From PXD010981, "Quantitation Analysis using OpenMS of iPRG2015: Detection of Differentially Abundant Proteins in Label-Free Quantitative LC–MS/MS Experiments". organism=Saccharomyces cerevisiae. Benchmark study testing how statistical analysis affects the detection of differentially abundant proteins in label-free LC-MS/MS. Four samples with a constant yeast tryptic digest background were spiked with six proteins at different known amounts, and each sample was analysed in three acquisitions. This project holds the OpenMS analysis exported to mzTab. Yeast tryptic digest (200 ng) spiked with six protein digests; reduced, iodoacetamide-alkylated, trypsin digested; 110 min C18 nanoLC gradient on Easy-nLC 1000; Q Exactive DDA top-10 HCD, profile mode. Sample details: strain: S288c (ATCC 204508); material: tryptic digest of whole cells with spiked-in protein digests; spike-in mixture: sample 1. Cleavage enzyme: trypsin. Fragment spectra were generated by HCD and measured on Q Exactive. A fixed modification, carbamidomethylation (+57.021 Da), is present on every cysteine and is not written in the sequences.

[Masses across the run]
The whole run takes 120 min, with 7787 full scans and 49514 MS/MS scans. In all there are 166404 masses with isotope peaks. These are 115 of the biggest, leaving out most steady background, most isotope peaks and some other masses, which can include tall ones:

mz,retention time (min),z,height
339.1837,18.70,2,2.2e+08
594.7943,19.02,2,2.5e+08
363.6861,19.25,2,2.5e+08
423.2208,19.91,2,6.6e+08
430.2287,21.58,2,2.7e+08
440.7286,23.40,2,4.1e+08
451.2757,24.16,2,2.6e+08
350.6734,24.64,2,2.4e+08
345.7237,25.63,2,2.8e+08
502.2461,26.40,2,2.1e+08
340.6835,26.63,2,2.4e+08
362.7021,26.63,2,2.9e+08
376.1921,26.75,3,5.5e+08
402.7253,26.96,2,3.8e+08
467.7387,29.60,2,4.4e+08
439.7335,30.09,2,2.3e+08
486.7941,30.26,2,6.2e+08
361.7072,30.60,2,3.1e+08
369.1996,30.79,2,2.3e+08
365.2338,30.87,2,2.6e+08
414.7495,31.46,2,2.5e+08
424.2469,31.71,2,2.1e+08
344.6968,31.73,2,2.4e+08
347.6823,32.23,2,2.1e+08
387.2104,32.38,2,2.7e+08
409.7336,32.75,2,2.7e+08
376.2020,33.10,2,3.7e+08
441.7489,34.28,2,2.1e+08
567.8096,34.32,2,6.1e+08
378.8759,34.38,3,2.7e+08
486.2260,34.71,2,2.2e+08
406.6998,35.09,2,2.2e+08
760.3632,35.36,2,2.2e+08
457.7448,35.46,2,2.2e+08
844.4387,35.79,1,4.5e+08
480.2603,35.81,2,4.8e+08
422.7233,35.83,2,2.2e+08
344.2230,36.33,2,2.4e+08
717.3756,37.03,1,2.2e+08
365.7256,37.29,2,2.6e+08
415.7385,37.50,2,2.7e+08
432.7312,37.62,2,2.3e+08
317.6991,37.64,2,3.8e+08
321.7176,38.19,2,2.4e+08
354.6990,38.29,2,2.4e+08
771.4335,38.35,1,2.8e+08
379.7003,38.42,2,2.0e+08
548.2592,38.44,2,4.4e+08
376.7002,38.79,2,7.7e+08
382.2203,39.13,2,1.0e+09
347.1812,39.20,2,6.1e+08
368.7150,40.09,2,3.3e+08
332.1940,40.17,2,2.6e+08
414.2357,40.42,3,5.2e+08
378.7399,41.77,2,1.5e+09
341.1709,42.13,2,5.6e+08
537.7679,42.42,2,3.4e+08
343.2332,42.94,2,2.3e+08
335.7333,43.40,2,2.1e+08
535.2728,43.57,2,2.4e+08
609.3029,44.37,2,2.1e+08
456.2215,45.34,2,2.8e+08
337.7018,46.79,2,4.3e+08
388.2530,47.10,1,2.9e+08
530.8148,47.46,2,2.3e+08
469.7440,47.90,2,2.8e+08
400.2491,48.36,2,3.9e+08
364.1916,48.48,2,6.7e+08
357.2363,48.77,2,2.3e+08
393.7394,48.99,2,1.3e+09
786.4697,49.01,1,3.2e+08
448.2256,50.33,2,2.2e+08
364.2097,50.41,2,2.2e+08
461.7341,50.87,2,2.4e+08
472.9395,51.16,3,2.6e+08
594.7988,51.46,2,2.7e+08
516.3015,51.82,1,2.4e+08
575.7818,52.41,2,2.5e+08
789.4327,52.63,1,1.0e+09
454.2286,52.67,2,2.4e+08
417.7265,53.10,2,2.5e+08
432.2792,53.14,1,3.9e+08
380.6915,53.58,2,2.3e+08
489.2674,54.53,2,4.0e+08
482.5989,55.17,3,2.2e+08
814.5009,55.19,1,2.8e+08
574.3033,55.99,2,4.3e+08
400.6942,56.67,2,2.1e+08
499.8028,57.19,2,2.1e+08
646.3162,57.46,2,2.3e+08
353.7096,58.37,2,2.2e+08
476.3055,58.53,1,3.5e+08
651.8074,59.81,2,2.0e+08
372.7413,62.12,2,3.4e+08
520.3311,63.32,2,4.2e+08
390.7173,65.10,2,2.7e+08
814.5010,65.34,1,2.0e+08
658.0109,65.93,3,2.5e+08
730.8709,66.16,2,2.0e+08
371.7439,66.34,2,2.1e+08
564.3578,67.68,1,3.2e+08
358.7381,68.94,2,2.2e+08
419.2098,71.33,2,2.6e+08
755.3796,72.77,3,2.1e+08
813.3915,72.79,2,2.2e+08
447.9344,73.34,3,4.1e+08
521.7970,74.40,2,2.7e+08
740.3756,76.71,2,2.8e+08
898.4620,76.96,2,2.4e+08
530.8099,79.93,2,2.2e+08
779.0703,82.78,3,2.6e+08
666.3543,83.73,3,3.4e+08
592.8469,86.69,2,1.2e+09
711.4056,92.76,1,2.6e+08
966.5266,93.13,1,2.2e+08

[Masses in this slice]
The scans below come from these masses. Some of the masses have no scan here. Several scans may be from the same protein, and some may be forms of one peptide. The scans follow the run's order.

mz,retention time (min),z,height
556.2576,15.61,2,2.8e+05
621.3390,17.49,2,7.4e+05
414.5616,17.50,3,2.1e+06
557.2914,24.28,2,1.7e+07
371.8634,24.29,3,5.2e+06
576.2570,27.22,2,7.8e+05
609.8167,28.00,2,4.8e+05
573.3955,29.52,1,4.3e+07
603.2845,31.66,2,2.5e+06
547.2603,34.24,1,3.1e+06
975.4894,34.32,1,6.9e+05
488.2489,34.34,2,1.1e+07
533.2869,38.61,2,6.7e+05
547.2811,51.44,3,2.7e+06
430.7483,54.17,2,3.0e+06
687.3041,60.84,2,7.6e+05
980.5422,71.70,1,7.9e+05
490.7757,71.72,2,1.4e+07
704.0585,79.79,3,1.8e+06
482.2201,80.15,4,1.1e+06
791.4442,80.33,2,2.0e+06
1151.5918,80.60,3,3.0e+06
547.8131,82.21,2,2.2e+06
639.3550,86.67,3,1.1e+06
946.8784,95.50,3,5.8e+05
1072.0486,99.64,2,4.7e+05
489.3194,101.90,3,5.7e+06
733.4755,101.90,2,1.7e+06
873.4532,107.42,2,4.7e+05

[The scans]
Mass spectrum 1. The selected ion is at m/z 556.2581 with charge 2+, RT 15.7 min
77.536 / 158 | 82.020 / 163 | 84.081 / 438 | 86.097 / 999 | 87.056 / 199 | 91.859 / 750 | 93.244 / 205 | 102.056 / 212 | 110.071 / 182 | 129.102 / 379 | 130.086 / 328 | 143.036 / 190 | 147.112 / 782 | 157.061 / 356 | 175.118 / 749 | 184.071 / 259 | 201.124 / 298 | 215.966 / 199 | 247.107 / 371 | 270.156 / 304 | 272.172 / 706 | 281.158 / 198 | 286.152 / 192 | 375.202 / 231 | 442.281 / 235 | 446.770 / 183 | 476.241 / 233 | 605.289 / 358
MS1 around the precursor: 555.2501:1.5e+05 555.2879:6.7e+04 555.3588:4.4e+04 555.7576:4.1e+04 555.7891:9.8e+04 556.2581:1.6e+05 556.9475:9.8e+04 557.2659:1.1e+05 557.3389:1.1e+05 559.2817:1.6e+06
Fragment ions: nothing assigned
Best hit: none found

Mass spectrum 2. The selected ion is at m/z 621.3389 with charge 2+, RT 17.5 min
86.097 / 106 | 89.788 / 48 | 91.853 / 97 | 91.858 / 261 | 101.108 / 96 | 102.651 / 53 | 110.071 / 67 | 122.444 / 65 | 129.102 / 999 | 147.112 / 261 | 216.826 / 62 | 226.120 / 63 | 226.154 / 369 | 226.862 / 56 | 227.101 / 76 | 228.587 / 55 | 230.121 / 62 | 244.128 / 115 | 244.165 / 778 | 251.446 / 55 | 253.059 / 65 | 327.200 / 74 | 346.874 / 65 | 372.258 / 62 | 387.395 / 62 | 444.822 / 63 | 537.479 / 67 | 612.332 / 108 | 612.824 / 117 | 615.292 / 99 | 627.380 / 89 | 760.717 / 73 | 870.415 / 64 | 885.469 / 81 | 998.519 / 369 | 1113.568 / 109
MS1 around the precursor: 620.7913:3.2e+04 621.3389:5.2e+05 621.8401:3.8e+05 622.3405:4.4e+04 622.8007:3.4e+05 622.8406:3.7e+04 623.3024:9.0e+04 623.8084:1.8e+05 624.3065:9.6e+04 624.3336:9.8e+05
Fragment ions:
147.112	y1
244.165	y2
372.258	y3
627.380	y6
885.469	y8
1113.568	y10
244.128	b2
615.292	b5
870.415	b8
998.519	b9
129.102	y1-H2O
226.154	y2-H2O
226.120	b2-H2O
227.101	b2-NH3
101.108	a1
612.332	parent-H2O^2+
612.824	parent-NH3^2+
327.200	internal PTK
86.097	imm. L/I
Best hit: KDLEEGPTKPK [very high]

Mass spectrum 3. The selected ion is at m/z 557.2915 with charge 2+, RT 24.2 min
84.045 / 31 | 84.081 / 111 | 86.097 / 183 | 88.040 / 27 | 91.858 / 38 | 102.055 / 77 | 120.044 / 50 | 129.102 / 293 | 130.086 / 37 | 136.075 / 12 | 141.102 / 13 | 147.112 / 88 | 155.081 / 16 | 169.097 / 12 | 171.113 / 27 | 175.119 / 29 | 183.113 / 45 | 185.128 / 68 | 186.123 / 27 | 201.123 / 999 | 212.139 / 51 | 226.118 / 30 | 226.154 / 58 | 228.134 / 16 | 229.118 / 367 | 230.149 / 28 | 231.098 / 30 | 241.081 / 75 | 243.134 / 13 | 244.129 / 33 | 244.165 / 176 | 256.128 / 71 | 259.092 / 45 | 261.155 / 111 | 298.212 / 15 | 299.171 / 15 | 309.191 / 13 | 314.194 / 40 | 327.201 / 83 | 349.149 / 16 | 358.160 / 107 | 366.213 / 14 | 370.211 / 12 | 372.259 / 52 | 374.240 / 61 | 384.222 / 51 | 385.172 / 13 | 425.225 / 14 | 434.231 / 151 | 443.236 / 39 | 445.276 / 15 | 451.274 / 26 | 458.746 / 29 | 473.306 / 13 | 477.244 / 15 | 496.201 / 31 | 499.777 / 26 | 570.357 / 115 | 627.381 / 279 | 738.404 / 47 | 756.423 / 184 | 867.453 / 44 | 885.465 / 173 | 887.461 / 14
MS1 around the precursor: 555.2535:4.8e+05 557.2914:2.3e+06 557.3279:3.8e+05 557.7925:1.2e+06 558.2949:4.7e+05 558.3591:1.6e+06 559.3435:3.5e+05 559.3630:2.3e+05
Relative to scan 2, this peptide measures about 128.09 Da lighter. Recurring here: that scan's y1, y2, y3, y6 and y8.
Fragment ions:
147.112	y1
244.165	y2
372.259	y3
473.306	y4
570.357	y5
627.381	y6
314.194	y6^2+
756.423	y7
885.465	y8
443.236	y8^2+
499.777	y9^2+
229.118	b2
358.160	b3
129.102	y1-H2O
130.086	y1-NH3
226.154	y2-H2O
867.453	y8-H2O
434.231	y8-H2O^2+
88.040	a1
201.123	a2
155.081	internal GP
212.139	internal TK-H2O
230.149	internal TK
231.098	internal EE-CO
241.081	internal EE-H2O
243.134	internal LE
256.128	internal GPT
259.092	internal EE
309.191	internal PTK-H2O
327.201	internal PTK
384.222	internal GPTK
385.172	internal EGPT
84.045	imm. E-H2O
84.081	imm. K-NH3
86.097	imm. L/I
102.055	imm. E
Best hit: DLEEGPTKPK [very high]

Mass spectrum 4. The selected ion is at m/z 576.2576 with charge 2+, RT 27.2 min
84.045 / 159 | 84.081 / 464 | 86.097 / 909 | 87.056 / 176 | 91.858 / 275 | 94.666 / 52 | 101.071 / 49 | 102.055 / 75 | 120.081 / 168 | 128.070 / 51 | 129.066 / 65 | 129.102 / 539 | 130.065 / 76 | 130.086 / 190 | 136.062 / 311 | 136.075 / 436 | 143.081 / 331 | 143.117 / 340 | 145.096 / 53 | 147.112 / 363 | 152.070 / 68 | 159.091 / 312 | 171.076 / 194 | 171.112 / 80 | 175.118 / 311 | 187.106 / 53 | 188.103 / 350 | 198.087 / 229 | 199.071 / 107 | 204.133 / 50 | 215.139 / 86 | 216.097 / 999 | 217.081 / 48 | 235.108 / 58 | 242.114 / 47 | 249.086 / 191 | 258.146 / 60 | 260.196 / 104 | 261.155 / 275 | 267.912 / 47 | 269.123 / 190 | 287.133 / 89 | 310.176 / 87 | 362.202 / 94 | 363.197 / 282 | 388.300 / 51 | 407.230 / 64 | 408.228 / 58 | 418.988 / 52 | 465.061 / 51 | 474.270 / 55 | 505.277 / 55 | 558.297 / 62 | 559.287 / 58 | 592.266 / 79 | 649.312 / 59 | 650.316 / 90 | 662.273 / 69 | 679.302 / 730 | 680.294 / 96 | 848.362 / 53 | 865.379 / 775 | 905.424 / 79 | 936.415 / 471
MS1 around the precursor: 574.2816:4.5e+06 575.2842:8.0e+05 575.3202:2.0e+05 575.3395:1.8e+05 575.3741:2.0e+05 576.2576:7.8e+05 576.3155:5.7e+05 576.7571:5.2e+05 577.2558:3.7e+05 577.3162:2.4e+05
Fragment ions:
175.118	y1
363.197	y3
592.266	y5
679.302	y6
865.379	y7
936.415	y8
216.097	b2
287.133	b3
662.273	y6-NH3
198.087	b2-H2O
199.071	b2-NH3
269.123	b3-H2O
87.056	a1
188.103	a2
217.081	internal DT
159.091	imm. W
Best hit: NTAWSNDTSR [very high]

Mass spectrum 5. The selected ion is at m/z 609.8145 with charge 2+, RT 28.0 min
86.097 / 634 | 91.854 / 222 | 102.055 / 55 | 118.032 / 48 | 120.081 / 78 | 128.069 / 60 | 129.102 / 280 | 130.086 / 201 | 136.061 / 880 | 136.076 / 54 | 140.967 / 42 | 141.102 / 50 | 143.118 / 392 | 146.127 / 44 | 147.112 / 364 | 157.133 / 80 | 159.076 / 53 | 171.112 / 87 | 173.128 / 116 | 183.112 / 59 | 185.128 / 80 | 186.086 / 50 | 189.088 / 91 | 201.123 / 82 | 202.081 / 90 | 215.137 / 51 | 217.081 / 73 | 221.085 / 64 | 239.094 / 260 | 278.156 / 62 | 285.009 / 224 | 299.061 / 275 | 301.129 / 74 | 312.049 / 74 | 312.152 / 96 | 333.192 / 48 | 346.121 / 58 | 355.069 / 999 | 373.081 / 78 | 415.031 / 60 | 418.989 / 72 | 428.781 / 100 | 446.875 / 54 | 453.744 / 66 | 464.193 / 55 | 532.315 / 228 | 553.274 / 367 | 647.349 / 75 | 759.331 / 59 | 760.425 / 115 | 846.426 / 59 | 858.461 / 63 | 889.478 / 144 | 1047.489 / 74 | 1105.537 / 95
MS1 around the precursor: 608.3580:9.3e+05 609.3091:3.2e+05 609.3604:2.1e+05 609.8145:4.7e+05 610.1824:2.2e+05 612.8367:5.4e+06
Fragment ions:
147.112	y1
532.315	y4
647.349	y5
760.425	y6
889.478	y7
1105.537	y9
553.274	y9^2+
201.123	b2
129.102	y1-H2O
130.086	y1-NH3
183.112	b2-H2O
312.152	b3-H2O
173.128	a2
346.121	internal SEE
86.097	imm. L/I
102.055	imm. E
Best hit: ISEELDTQRK [high]

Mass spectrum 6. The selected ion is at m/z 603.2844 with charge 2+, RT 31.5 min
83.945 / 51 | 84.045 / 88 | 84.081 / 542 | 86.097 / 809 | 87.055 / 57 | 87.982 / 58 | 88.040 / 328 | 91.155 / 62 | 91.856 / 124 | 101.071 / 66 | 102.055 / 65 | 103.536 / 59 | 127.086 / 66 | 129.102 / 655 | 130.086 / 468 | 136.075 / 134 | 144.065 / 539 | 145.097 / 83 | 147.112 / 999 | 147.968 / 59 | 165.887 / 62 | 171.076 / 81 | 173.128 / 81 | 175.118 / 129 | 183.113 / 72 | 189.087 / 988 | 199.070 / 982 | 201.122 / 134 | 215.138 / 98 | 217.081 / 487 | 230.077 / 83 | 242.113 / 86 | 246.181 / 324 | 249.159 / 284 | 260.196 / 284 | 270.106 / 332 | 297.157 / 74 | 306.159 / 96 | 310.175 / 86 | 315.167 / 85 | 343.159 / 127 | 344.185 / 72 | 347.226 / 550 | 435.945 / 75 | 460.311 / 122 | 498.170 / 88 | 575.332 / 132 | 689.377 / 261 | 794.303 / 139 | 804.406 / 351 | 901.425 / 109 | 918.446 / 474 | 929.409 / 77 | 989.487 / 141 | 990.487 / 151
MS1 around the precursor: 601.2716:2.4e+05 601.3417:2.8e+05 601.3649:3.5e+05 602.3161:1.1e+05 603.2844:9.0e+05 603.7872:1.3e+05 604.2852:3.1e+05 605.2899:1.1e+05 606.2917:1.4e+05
Fragment ions:
147.112	y1
246.181	y2
347.226	y3
460.311	y4
575.332	y5
689.377	y6
804.406	y7
918.446	y8
989.487	y9
217.081	b2
129.102	y1-H2O
130.086	y1-NH3
901.425	y8-NH3
199.070	b2-H2O
270.106	b3-H2O
88.040	a1
189.087	a2
173.128	internal TV-CO
183.113	internal TV-H2O
201.122	internal TV
215.138	internal IT
230.077	internal ND
343.159	internal NDI
84.081	imm. K-NH3
86.097	imm. L/I
87.055	imm. N
990.487	y9 13C
Best hit: DTANDNDITVK [very high]

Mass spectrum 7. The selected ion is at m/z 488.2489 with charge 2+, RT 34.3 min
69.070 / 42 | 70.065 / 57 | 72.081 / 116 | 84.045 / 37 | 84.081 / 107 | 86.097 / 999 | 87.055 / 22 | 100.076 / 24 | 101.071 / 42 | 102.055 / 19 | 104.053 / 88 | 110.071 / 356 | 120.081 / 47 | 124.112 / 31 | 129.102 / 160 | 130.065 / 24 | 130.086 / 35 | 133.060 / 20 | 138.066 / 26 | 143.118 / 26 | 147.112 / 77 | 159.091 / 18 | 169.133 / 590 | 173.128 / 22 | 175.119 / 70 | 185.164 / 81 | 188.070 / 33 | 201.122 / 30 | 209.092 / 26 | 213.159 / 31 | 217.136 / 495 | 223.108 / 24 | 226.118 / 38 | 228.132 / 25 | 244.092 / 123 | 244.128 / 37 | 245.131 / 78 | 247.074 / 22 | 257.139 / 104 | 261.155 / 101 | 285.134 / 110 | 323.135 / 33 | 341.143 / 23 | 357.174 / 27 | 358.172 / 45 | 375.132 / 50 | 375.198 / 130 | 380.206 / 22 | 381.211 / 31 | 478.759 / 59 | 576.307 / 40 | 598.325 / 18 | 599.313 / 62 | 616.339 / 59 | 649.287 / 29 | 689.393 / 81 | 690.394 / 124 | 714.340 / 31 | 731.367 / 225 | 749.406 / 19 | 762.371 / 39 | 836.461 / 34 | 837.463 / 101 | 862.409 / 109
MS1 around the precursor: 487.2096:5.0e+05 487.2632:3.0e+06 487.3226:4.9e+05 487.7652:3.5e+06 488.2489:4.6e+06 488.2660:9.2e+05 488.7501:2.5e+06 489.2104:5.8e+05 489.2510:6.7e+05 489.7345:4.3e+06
Fragment ions:
147.112	y1
261.155	y2
375.198	y3
616.339	y5
731.367	y6
862.409	y7
245.131	b2
129.102	y1-H2O
130.086	y1-NH3
244.128	y2-NH3
358.172	y3-NH3
599.313	y5-NH3
714.340	y6-NH3
217.136	a2
228.132	internal LN
244.092	internal DQ
247.074	internal MD
357.174	internal DQL
375.132	internal MDQ
84.045	imm. Q-NH3
84.081	imm. K-NH3
86.097	imm. L/I
87.055	imm. N
101.071	imm. Q
104.053	imm. M
Best hit: IMDQLNNK [very high]

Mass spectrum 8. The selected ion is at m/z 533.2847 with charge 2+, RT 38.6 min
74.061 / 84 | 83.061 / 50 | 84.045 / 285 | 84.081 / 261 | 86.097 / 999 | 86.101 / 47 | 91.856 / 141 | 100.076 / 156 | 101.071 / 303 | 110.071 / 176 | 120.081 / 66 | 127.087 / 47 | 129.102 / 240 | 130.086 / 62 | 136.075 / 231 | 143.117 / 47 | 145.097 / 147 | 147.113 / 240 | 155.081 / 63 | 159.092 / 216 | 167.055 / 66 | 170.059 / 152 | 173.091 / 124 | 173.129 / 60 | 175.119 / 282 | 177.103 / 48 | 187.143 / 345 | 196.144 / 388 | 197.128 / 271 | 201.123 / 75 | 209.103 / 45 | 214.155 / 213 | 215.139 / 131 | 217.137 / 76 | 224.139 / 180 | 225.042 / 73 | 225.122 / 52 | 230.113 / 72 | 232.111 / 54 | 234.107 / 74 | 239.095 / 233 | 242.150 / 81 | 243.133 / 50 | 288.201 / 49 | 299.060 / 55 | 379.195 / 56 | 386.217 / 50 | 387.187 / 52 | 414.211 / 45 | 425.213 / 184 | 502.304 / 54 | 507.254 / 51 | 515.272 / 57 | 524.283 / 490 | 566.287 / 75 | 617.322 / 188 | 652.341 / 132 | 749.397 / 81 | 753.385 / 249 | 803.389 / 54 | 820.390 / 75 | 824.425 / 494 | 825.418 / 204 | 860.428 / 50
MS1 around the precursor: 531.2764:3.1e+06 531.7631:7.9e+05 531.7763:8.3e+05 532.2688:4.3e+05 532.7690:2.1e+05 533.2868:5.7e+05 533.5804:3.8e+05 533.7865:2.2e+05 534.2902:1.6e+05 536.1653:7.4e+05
Fragment ions:
175.119	y1
425.213	y3
524.283	y4
652.341	y5
753.385	y6
824.425	y7
242.150	b2
507.254	y4-NH3
224.139	b2-H2O
225.122	b2-NH3
101.071	a1
214.155	a2
145.097	internal AT-CO
155.081	internal AT-H2O
173.091	internal AT
230.113	internal TQ
74.061	imm. T
84.045	imm. Q-NH3
86.097	imm. L/I
136.075	imm. Y
Best hit: QLATQVYSR [very high]

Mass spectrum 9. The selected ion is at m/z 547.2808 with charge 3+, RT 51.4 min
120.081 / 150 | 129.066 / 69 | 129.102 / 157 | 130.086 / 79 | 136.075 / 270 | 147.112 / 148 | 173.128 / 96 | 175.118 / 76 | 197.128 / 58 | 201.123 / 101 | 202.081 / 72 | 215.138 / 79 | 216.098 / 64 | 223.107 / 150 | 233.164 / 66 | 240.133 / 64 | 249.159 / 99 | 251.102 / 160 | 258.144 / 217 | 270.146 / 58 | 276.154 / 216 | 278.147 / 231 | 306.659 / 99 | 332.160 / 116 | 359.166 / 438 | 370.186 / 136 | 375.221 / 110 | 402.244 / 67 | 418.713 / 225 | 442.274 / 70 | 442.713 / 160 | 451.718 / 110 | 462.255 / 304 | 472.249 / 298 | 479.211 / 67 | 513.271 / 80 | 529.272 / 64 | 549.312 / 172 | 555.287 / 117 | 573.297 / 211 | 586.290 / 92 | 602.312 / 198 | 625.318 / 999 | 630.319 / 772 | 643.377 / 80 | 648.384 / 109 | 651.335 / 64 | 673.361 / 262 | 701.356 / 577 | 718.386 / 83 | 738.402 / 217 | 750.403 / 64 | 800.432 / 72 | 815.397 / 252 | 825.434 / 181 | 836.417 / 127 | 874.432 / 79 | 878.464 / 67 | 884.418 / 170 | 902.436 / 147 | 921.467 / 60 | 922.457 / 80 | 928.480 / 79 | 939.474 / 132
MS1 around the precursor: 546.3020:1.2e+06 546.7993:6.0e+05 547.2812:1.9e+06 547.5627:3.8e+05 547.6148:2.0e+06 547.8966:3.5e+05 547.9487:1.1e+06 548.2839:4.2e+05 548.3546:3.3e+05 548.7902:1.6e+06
Fragment ions:
147.112	y1
276.154	y2
375.221	y3
462.255	y4
625.318	y5
738.402	y6
825.434	y7
939.474	y8
359.166	b3
472.249	b4
573.297	b5
630.319	b6
701.356	b7
815.397	b8
902.436	b9
451.718	b9^2+
129.102	y1-H2O
130.086	y1-NH3
258.144	y2-H2O
921.467	y8-H2O
922.457	y8-NH3
555.287	b5-H2O
278.147	b5-H2O^2+
306.659	b6-H2O^2+
884.418	b9-H2O
442.713	b9-H2O^2+
673.361	a7
874.432	a9
129.066	internal GA
173.128	internal SI-CO
197.128	internal LT-H2O
201.123	internal SI
202.081	internal NS
215.138	internal LT
223.107	internal YS-CO
251.102	internal YS
479.211	internal YSVE
136.075	imm. Y
Best hit: RSDLTGANSIYSVEK [very high]

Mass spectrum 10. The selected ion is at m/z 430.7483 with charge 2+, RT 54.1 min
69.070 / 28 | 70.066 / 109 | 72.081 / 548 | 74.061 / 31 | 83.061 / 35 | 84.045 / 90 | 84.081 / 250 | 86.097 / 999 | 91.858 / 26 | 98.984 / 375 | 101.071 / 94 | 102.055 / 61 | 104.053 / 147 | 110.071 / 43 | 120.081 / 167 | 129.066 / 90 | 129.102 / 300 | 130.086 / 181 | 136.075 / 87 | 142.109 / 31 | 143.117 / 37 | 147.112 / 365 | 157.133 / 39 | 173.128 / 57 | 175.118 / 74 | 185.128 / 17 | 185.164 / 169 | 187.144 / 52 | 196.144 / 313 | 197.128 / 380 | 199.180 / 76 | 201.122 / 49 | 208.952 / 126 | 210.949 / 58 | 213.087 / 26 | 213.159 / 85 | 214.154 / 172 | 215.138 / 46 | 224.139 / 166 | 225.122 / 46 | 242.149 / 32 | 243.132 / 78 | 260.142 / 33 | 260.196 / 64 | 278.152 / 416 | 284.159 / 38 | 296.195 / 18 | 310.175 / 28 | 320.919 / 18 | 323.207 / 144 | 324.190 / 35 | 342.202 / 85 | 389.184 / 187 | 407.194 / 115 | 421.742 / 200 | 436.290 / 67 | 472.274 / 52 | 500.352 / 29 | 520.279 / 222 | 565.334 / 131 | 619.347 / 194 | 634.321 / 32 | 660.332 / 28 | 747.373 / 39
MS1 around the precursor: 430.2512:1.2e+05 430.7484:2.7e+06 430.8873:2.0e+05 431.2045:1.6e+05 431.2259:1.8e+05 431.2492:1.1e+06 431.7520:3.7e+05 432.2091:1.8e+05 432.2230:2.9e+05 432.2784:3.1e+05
Fragment ions:
147.112	y1
278.152	y2
407.194	y3
520.279	y4
619.347	y5
310.175	y5^2+
242.149	b2
129.102	y1-H2O
130.086	y1-NH3
260.142	y2-H2O
389.184	y3-H2O
224.139	b2-H2O
225.122	b2-NH3
323.207	b3-H2O
324.190	b3-NH3
436.290	b4-H2O
565.334	b5-H2O
101.071	a1
214.154	a2
421.742	parent-H2O^2+
185.164	internal IV-CO
213.159	internal IV
215.138	internal IE-CO
243.132	internal IE
342.202	internal VIE
72.081	imm. V
84.045	imm. E-H2O
84.081	imm. K-NH3
86.097	imm. L/I
102.055	imm. E
104.053	imm. M
Best hit: QIVIEMK [very high]

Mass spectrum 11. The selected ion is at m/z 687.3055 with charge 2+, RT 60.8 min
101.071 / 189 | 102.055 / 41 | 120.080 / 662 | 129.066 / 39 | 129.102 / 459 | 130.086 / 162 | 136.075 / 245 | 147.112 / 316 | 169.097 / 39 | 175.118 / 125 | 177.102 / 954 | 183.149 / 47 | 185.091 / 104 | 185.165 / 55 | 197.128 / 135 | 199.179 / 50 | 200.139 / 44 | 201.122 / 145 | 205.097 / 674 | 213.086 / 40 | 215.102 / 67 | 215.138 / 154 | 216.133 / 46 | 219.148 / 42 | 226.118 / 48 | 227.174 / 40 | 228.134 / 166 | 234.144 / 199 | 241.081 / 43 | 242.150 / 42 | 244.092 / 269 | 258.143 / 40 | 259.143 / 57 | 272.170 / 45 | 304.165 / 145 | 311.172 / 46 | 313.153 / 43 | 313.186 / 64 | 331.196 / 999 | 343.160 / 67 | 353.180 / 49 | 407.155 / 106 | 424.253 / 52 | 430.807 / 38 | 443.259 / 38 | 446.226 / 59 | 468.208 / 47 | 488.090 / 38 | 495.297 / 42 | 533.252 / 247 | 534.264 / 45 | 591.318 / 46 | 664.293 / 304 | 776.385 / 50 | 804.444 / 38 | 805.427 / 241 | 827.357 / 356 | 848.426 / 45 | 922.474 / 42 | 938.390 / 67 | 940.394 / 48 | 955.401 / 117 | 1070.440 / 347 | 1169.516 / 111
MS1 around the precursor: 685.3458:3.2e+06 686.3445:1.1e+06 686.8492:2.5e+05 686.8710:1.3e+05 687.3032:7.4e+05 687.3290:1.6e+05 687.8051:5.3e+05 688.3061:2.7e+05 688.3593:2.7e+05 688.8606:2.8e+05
Fragment ions:
147.112	y1
234.144	y2
331.196	y3
446.226	y4
533.252	y5
664.293	y6
827.357	y7
1070.440	y9
1169.516	y10
205.097	b2
304.165	b3
129.102	y1-H2O
130.086	y1-NH3
216.133	y2-H2O
313.186	y3-H2O
938.390	y8-NH3
177.102	a2
185.091	internal PS
213.086	internal DP
215.102	internal VD
244.092	internal DQ
343.160	internal VDQ
407.155	internal DQY
101.071	imm. Q
120.080	imm. F
136.075	imm. Y
Best hit: GFVDQYMSDPSK [very high]

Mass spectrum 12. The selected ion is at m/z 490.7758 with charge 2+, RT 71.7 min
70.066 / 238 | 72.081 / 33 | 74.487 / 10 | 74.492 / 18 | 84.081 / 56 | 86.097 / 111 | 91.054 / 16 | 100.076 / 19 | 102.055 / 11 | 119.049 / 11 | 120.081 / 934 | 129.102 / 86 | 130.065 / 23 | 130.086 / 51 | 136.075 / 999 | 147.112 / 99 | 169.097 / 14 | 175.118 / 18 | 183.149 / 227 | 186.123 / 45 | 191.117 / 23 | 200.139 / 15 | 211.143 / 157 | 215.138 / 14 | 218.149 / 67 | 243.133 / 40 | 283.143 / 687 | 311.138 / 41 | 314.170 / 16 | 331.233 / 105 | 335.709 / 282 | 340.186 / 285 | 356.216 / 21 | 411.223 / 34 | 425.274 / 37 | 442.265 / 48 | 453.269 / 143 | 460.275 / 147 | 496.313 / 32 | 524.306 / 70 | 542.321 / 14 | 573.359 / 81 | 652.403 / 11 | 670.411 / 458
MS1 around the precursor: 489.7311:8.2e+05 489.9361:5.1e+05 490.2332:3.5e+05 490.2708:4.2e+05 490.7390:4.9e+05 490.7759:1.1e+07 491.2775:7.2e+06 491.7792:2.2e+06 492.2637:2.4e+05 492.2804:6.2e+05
Fragment ions:
147.112	y1
218.149	y2
331.233	y3
460.275	y4
573.359	y5
670.411	y6
335.709	y6^2+
311.138	b2
129.102	y1-H2O
130.086	y1-NH3
200.139	y2-H2O
442.265	y4-H2O
652.403	y6-H2O
283.143	a2
183.149	internal PI-CO
211.143	internal PI
215.138	internal IE-CO
243.133	internal IE
314.170	internal ELA
340.186	internal PIE
356.216	internal IEL
453.269	internal PIEL
524.306	internal PIELA
70.066	imm. P
84.081	imm. K-NH3
86.097	imm. L/I
102.055	imm. E
120.081	imm. F
136.075	imm. Y
Best hit: FYPIELAK [very high]

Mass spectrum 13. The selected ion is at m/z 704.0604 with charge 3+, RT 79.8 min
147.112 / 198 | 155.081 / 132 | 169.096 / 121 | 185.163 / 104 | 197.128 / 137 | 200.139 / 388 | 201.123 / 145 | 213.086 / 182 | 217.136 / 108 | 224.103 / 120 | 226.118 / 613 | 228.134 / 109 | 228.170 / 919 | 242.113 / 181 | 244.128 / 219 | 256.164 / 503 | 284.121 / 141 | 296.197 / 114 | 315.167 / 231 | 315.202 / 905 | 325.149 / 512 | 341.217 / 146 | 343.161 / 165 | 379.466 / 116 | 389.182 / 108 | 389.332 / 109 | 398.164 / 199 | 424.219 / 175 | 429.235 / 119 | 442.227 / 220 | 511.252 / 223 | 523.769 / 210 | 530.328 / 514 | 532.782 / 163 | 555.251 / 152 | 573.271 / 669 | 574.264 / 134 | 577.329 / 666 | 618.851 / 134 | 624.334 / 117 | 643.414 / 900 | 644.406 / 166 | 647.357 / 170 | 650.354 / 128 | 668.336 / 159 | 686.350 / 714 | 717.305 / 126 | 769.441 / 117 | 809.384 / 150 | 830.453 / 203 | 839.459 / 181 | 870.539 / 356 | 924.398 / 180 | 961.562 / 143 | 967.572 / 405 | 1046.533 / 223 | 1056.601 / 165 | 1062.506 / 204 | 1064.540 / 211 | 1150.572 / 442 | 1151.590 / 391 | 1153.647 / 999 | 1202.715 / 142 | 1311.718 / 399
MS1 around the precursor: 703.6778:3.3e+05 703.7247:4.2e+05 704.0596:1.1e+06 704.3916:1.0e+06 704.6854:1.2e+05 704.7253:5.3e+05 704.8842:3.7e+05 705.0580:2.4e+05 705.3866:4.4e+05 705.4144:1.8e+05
Fragment ions:
147.112	y1
315.202	y3
530.328	y5
643.414	y6
870.539	y8
1056.601	y10
1153.647	y11
577.329	y11^2+
1311.718	y13
769.441	y15^2+
155.081	b2
242.113	b3
343.161	b4
442.227	b5
573.271	b6
686.350	b7
200.139	y2-H2O
201.123	y2-NH3
618.851	y12-H2O^2+
647.357	y13-H2O^2+
224.103	b3-H2O
325.149	b4-H2O
424.219	b5-H2O
555.251	b6-H2O
668.336	b7-H2O
1151.590	b12-H2O
315.167	a4
169.096	internal PA
213.086	internal PD
228.134	internal NL
284.121	internal PDA
341.217	internal NLI
398.164	internal PDAN
511.252	internal PDANL
624.334	internal PDANLI
Best hit: PGSTVMLLGTPDANLISKPAK [high]

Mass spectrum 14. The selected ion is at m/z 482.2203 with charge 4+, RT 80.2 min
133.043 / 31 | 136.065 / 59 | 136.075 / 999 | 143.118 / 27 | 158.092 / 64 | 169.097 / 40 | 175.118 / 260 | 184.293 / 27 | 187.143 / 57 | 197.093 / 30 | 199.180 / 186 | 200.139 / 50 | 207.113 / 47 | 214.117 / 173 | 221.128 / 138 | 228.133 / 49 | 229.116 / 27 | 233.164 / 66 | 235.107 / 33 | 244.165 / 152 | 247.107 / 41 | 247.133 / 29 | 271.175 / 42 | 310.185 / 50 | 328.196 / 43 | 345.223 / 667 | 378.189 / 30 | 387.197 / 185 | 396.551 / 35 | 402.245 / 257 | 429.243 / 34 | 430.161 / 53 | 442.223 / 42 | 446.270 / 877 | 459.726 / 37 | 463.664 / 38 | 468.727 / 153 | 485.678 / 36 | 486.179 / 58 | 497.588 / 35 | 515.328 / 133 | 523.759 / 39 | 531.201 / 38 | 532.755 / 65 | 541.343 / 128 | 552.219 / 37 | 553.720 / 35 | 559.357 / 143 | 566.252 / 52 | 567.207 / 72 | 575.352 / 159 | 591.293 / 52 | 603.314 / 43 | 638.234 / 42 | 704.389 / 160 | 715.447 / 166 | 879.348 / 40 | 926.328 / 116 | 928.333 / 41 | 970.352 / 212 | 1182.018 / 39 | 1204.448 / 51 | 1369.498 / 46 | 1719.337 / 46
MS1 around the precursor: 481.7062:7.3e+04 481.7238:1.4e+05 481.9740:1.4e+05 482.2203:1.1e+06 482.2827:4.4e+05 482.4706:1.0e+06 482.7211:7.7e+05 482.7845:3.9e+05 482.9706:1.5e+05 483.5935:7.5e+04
Fragment ions: nothing assigned
Best hit: not identified

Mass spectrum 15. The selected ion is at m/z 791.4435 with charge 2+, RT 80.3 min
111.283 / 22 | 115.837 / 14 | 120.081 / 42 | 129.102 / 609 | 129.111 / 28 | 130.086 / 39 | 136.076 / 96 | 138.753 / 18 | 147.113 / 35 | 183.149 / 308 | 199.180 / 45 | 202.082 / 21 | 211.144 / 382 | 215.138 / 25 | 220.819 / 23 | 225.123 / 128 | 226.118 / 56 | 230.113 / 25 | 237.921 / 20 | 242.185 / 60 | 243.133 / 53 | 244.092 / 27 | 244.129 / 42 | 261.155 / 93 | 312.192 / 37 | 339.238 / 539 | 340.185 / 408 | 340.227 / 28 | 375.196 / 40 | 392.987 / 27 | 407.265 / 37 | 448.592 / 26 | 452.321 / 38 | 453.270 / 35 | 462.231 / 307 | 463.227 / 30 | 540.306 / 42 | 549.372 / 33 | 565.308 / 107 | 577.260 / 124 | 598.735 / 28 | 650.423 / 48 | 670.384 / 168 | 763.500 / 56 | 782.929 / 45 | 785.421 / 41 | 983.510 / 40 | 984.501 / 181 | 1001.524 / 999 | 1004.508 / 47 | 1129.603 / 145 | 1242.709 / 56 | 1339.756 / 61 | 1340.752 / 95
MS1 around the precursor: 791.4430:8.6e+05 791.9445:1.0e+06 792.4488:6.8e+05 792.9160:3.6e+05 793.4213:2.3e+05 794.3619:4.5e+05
Fragment ions:
147.113	y1
261.155	y2
375.196	y3
462.231	y4
577.260	y5
1001.524	y9
1129.603	y10
565.308	y10^2+
1242.709	y11
1339.756	y12
670.384	y12^2+
243.133	b2
340.185	b3
453.270	b4
129.102	y1-H2O
130.086	y1-NH3
244.129	y2-NH3
983.510	y9-H2O
984.501	y9-NH3
225.123	b2-H2O
215.138	a2
312.192	a3
782.929	parent-NH3^2+
183.149	internal LP-CO
202.082	internal SN
211.144	internal LP
242.185	internal LK
339.238	internal PLK
452.321	internal LPLK
540.306	internal PLTID
549.372	internal PLKPL
650.423	internal PLKPLT
1340.752	y12 13C
Best hit: (+42.01)-SLPLKPLTIDSNNK [very high]

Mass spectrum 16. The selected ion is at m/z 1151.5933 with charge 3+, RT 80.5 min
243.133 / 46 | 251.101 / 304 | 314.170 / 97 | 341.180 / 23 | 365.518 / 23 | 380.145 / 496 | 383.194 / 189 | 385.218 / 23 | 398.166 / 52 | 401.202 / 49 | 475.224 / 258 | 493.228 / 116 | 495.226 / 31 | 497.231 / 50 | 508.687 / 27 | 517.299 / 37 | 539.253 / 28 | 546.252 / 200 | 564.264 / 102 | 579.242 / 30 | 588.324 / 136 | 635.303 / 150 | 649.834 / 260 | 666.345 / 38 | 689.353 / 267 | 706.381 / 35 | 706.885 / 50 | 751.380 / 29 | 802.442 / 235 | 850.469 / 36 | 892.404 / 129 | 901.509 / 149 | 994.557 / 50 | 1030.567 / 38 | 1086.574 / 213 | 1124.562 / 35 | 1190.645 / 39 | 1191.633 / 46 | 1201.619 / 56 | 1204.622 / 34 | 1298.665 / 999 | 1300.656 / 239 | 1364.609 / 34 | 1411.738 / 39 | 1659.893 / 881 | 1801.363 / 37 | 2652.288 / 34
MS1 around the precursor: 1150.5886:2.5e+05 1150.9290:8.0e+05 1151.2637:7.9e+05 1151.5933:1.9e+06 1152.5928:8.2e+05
Fragment ions: nothing assigned
Best hit: unknown

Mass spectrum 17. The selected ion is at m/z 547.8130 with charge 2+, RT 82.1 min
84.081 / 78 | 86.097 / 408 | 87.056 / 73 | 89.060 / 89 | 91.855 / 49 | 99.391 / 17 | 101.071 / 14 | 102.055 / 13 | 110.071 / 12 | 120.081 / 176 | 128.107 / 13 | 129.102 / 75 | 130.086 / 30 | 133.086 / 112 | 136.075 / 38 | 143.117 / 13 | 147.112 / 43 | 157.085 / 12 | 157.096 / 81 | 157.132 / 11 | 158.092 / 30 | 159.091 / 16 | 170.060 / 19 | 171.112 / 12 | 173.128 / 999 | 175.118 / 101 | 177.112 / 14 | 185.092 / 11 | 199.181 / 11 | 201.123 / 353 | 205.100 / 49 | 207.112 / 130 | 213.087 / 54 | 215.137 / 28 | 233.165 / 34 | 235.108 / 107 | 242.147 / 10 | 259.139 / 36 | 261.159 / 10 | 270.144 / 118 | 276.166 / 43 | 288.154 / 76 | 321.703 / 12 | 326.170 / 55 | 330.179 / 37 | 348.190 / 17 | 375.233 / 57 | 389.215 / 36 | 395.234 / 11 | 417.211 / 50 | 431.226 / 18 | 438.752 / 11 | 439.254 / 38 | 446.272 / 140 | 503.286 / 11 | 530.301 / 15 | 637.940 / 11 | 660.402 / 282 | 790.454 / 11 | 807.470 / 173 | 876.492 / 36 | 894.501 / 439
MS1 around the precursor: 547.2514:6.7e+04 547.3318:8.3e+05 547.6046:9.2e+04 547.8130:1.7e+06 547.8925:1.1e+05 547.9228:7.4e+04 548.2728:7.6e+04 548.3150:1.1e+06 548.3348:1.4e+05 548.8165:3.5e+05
Fragment ions:
175.118	y1
276.166	y2
375.233	y3
446.272	y4
660.402	y6
807.470	y7
894.501	y8
201.123	b2
288.154	b3
158.092	y1-NH3
259.139	y2-NH3
395.234	y7-H2O^2+
876.492	y8-H2O
438.752	y8-H2O^2+
270.144	b3-H2O
417.211	b4-H2O
530.301	b5-H2O
173.128	a2
143.117	internal AV-CO
171.112	internal AV
207.112	internal SF-CO
215.137	internal LT
233.165	internal FL-CO
235.108	internal SF
261.159	internal FL
330.179	internal LSF-H2O
348.190	internal LSF
86.097	imm. L/I
120.081	imm. F
Best hit: SLSFLTAVTR [very high]

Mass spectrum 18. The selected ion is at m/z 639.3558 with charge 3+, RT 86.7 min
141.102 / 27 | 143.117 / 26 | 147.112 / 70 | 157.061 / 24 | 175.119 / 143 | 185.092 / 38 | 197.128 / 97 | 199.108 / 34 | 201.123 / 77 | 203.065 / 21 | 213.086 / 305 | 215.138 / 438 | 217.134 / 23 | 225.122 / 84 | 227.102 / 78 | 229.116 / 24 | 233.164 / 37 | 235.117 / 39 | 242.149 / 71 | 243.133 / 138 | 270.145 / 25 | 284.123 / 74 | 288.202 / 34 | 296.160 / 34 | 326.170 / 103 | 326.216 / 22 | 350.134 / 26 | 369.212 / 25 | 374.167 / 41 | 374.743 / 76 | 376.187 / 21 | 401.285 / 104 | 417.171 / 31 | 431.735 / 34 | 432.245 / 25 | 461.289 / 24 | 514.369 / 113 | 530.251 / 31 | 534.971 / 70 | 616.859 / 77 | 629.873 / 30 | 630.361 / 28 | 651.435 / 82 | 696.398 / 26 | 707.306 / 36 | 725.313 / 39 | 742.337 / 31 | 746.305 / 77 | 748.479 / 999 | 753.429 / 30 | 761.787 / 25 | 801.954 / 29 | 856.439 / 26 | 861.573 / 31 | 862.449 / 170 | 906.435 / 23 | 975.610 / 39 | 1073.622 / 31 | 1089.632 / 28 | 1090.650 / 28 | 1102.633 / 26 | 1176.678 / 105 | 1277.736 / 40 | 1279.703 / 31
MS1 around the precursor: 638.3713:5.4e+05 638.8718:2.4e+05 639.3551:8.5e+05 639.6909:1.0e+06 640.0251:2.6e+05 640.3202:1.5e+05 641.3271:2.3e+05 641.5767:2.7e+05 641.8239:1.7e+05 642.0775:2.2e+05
Fragment ions:
175.119	y1
288.202	y2
401.285	y3
514.369	y4
651.435	y5
326.216	y5^2+
748.479	y6
374.743	y6^2+
861.573	y7
975.610	y8
1089.632	y9
1176.678	y10
1277.736	y11
753.429	y13^2+
801.954	y14^2+
534.971	y14^3+
243.133	b2
630.361	y11-H2O^2+
225.122	b2-H2O
296.160	b3-H2O
215.138	a2
185.092	internal PD-CO
201.123	internal DL-CO
213.086	internal PD
229.116	internal DL
235.117	internal PH
284.123	internal APD
326.170	internal PDL
417.171	internal TSNN
Best hit: EIAPDLTSNNIPHIILR [very high]

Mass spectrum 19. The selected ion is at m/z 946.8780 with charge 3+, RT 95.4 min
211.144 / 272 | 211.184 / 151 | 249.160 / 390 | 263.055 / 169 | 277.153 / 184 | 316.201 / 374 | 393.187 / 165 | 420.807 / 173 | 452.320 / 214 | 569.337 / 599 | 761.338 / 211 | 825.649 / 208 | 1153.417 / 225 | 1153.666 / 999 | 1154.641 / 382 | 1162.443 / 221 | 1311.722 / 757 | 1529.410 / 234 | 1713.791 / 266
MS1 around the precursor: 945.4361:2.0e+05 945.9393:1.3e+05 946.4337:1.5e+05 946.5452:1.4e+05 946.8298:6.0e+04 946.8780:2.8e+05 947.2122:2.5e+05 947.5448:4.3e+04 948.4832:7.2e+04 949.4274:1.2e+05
Fragment ions:
1153.666	y11
1311.722	y13
277.153	b2
1154.641	b22^2+
249.160	a2
211.144	internal PL
452.320	internal PLIK
Best hit: IYPLIKPGSTVMLLGTPDANLISKPAK isolated at M+1 [low]

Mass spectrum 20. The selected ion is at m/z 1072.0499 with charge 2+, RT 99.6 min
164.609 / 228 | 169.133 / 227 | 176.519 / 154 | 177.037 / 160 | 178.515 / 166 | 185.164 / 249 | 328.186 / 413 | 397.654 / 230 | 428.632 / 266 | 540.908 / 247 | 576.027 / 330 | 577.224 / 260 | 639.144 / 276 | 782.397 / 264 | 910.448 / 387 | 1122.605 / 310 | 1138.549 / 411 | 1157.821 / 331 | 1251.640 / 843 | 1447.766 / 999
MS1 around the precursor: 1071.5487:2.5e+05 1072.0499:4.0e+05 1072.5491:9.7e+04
Fragment ions: nothing assigned
Best hit: not identified

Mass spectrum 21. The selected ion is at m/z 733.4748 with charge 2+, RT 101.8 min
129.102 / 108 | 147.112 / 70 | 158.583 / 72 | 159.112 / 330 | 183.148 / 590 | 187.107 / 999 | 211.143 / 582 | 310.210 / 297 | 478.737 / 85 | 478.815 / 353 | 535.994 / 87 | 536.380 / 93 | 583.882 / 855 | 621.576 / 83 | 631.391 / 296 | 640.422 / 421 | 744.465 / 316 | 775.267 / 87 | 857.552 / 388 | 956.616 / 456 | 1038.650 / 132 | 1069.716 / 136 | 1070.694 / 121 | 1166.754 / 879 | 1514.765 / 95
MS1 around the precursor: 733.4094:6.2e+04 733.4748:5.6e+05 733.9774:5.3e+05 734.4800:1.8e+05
Fragment ions:
147.112	y1
631.391	y5
744.465	y6
857.552	y7
956.616	y8
478.815	y8^2+
1069.716	y9
1166.754	y10
583.882	y10^2+
640.422	y11^2+
187.107	b2
129.102	y1-H2O
159.112	a2
183.148	internal LP-CO
211.143	internal LP
310.210	internal VLP
536.380	internal PIVLL
Best hit: SVLPIVLLNTLRK [very high]

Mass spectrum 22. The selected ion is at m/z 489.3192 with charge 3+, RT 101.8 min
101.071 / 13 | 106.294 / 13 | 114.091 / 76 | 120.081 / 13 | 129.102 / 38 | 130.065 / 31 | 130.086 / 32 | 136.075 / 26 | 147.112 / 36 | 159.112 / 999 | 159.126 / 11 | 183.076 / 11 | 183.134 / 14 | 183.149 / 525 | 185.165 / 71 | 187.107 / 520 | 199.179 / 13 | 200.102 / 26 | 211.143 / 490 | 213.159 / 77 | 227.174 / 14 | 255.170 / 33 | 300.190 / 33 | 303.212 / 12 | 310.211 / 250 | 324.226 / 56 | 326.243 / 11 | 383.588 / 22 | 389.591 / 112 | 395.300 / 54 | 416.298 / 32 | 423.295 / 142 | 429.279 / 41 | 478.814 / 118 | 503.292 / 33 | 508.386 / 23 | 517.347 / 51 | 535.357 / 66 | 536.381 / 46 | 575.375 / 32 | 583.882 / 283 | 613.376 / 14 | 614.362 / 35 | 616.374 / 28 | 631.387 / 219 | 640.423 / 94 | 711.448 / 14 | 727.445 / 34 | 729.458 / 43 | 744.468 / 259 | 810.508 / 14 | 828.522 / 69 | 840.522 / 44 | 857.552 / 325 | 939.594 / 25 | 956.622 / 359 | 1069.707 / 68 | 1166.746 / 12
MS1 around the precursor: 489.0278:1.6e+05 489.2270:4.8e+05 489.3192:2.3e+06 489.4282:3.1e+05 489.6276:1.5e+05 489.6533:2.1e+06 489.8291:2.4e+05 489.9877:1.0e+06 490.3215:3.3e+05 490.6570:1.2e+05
Same neutral mass as scan 21, at another charge and at about the same time. The peaks in common include that scan's y6, y7, y8, y8^2+, y9, y10, y10^2+ and y11^2+.
Fragment ions:
147.112	y1
303.212	y2
416.298	y3
517.347	y4
631.387	y5
744.468	y6
857.552	y7
429.279	y7^2+
956.622	y8
478.814	y8^2+
1069.707	y9
535.357	y9^2+
1166.746	y10
583.882	y10^2+
389.591	y10^3+
640.423	y11^2+
187.107	b2
300.190	b3
129.102	y1-H2O
130.086	y1-NH3
613.376	y5-H2O
614.362	y5-NH3
727.445	y6-NH3
840.522	y7-NH3
939.594	y8-NH3
159.112	a2
183.149	internal LP-CO
185.165	internal VL-CO
199.179	internal LL-CO
211.143	internal LP
213.159	internal VL
227.174	internal LL
310.211	internal VLP
324.226	internal LPI
326.243	internal IVL
423.295	internal VLPI
536.381	internal PIVLL
Best hit: SVLPIVLLNTLRK [very high]

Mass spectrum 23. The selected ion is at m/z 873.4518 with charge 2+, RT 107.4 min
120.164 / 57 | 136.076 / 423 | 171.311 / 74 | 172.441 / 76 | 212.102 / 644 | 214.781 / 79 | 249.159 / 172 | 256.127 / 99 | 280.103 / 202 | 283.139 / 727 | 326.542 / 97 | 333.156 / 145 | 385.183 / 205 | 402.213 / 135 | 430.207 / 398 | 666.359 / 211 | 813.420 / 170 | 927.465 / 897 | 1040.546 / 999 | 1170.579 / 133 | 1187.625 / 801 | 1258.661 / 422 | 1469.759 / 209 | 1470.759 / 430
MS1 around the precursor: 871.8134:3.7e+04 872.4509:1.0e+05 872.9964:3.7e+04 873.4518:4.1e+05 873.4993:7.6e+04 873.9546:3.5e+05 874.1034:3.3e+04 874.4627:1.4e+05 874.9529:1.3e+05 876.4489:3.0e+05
Fragment ions:
666.359	y5
813.420	y6
927.465	y7
1040.546	y8
1187.625	y9
1258.661	y10
1469.759	y12
249.159	a2
212.102	internal PN
283.139	internal PNA
333.156	internal NAF
430.207	internal PNAF
136.076	imm. Y
Best hit: YLPNAFINFTNLYR [very high]

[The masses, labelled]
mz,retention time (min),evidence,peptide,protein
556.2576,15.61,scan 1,unknown,-
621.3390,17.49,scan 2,KDLEEGPTKPK,FPR3
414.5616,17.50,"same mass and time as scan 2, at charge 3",KDLEEGPTKPK,FPR3
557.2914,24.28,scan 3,DLEEGPTKPK,FPR3
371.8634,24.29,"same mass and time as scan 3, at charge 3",DLEEGPTKPK,FPR3
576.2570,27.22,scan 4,NTAWSNDTSR,PXR1
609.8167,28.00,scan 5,ISEELDTQRK,PXR1
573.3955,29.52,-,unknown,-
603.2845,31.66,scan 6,DTANDNDITVK,UBP6
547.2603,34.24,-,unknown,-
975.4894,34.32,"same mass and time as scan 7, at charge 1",IMDQLNNK,GCV1
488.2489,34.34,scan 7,IMDQLNNK,GCV1
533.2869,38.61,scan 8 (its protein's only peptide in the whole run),QLATQVYSR,YJR107C-A (rests on one peptide)
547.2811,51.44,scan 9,RSDLTGANSIYSVEK,UBP6
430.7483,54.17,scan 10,QIVIEMK,UBP6
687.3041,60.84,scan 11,GFVDQYMSDPSK,CSE1
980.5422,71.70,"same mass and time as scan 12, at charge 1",FYPIELAK,GCV1
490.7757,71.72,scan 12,FYPIELAK,GCV1
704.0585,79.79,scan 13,PGSTVMLLGTPDANLISKPAK,UBP6
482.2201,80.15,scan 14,unknown,-
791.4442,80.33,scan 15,(+42.01)-SLPLKPLTIDSNNK,DOP1
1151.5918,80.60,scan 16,unknown,-
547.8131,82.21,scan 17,SLSFLTAVTR,CSE1
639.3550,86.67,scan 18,EIAPDLTSNNIPHIILR,CSE1
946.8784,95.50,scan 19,IYPLIKPGSTVMLLGTPDANLISKPAK isolated at M+1 (uncertain),"UBP6, if the peptide is right"
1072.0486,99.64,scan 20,unknown,-
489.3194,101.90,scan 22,SVLPIVLLNTLRK,UBP6
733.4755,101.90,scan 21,SVLPIVLLNTLRK,UBP6
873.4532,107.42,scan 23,YLPNAFINFTNLYR,DOP1

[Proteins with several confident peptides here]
- Scans 2 and 3: 2 peptides of Peptidyl-prolyl cis-trans isomerase (FPR3, P38911). These scans cover residues 279-289 of its 411 residues.
- Scans 4 and 5: 2 peptides of Protein PXR1 (PXR1, P53335). These scans cover residues 18-27 and 105-114 of its 271 residues.
- Scans 6, 9, 10, 13, 21 and 22: 5 peptides of Ubiquitin carboxyl-terminal hydrolase 6 (UBP6, P43593). These scans cover residues 67-87, 159-165, 178-190, 243-253 and 287-301 of its 499 residues. Scan 19 may belong here too.
- Scans 7 and 12: 2 peptides of Aminomethyltransferase, mitochondrial (GCV1, P48015). These scans cover residues 301-308 and 382-389 of its 400 residues.
- Scans 11, 17 and 18: 3 peptides of Importin alpha re-exporter (CSE1, P33307). These scans cover residues 312-321, 406-417 and 459-475 of its 960 residues.
- Scans 15 and 23: 2 peptides of Protein DOP1 (DOP1, Q03921). These scans cover residues 2-15 and 1322-1335 of its 1698 residues.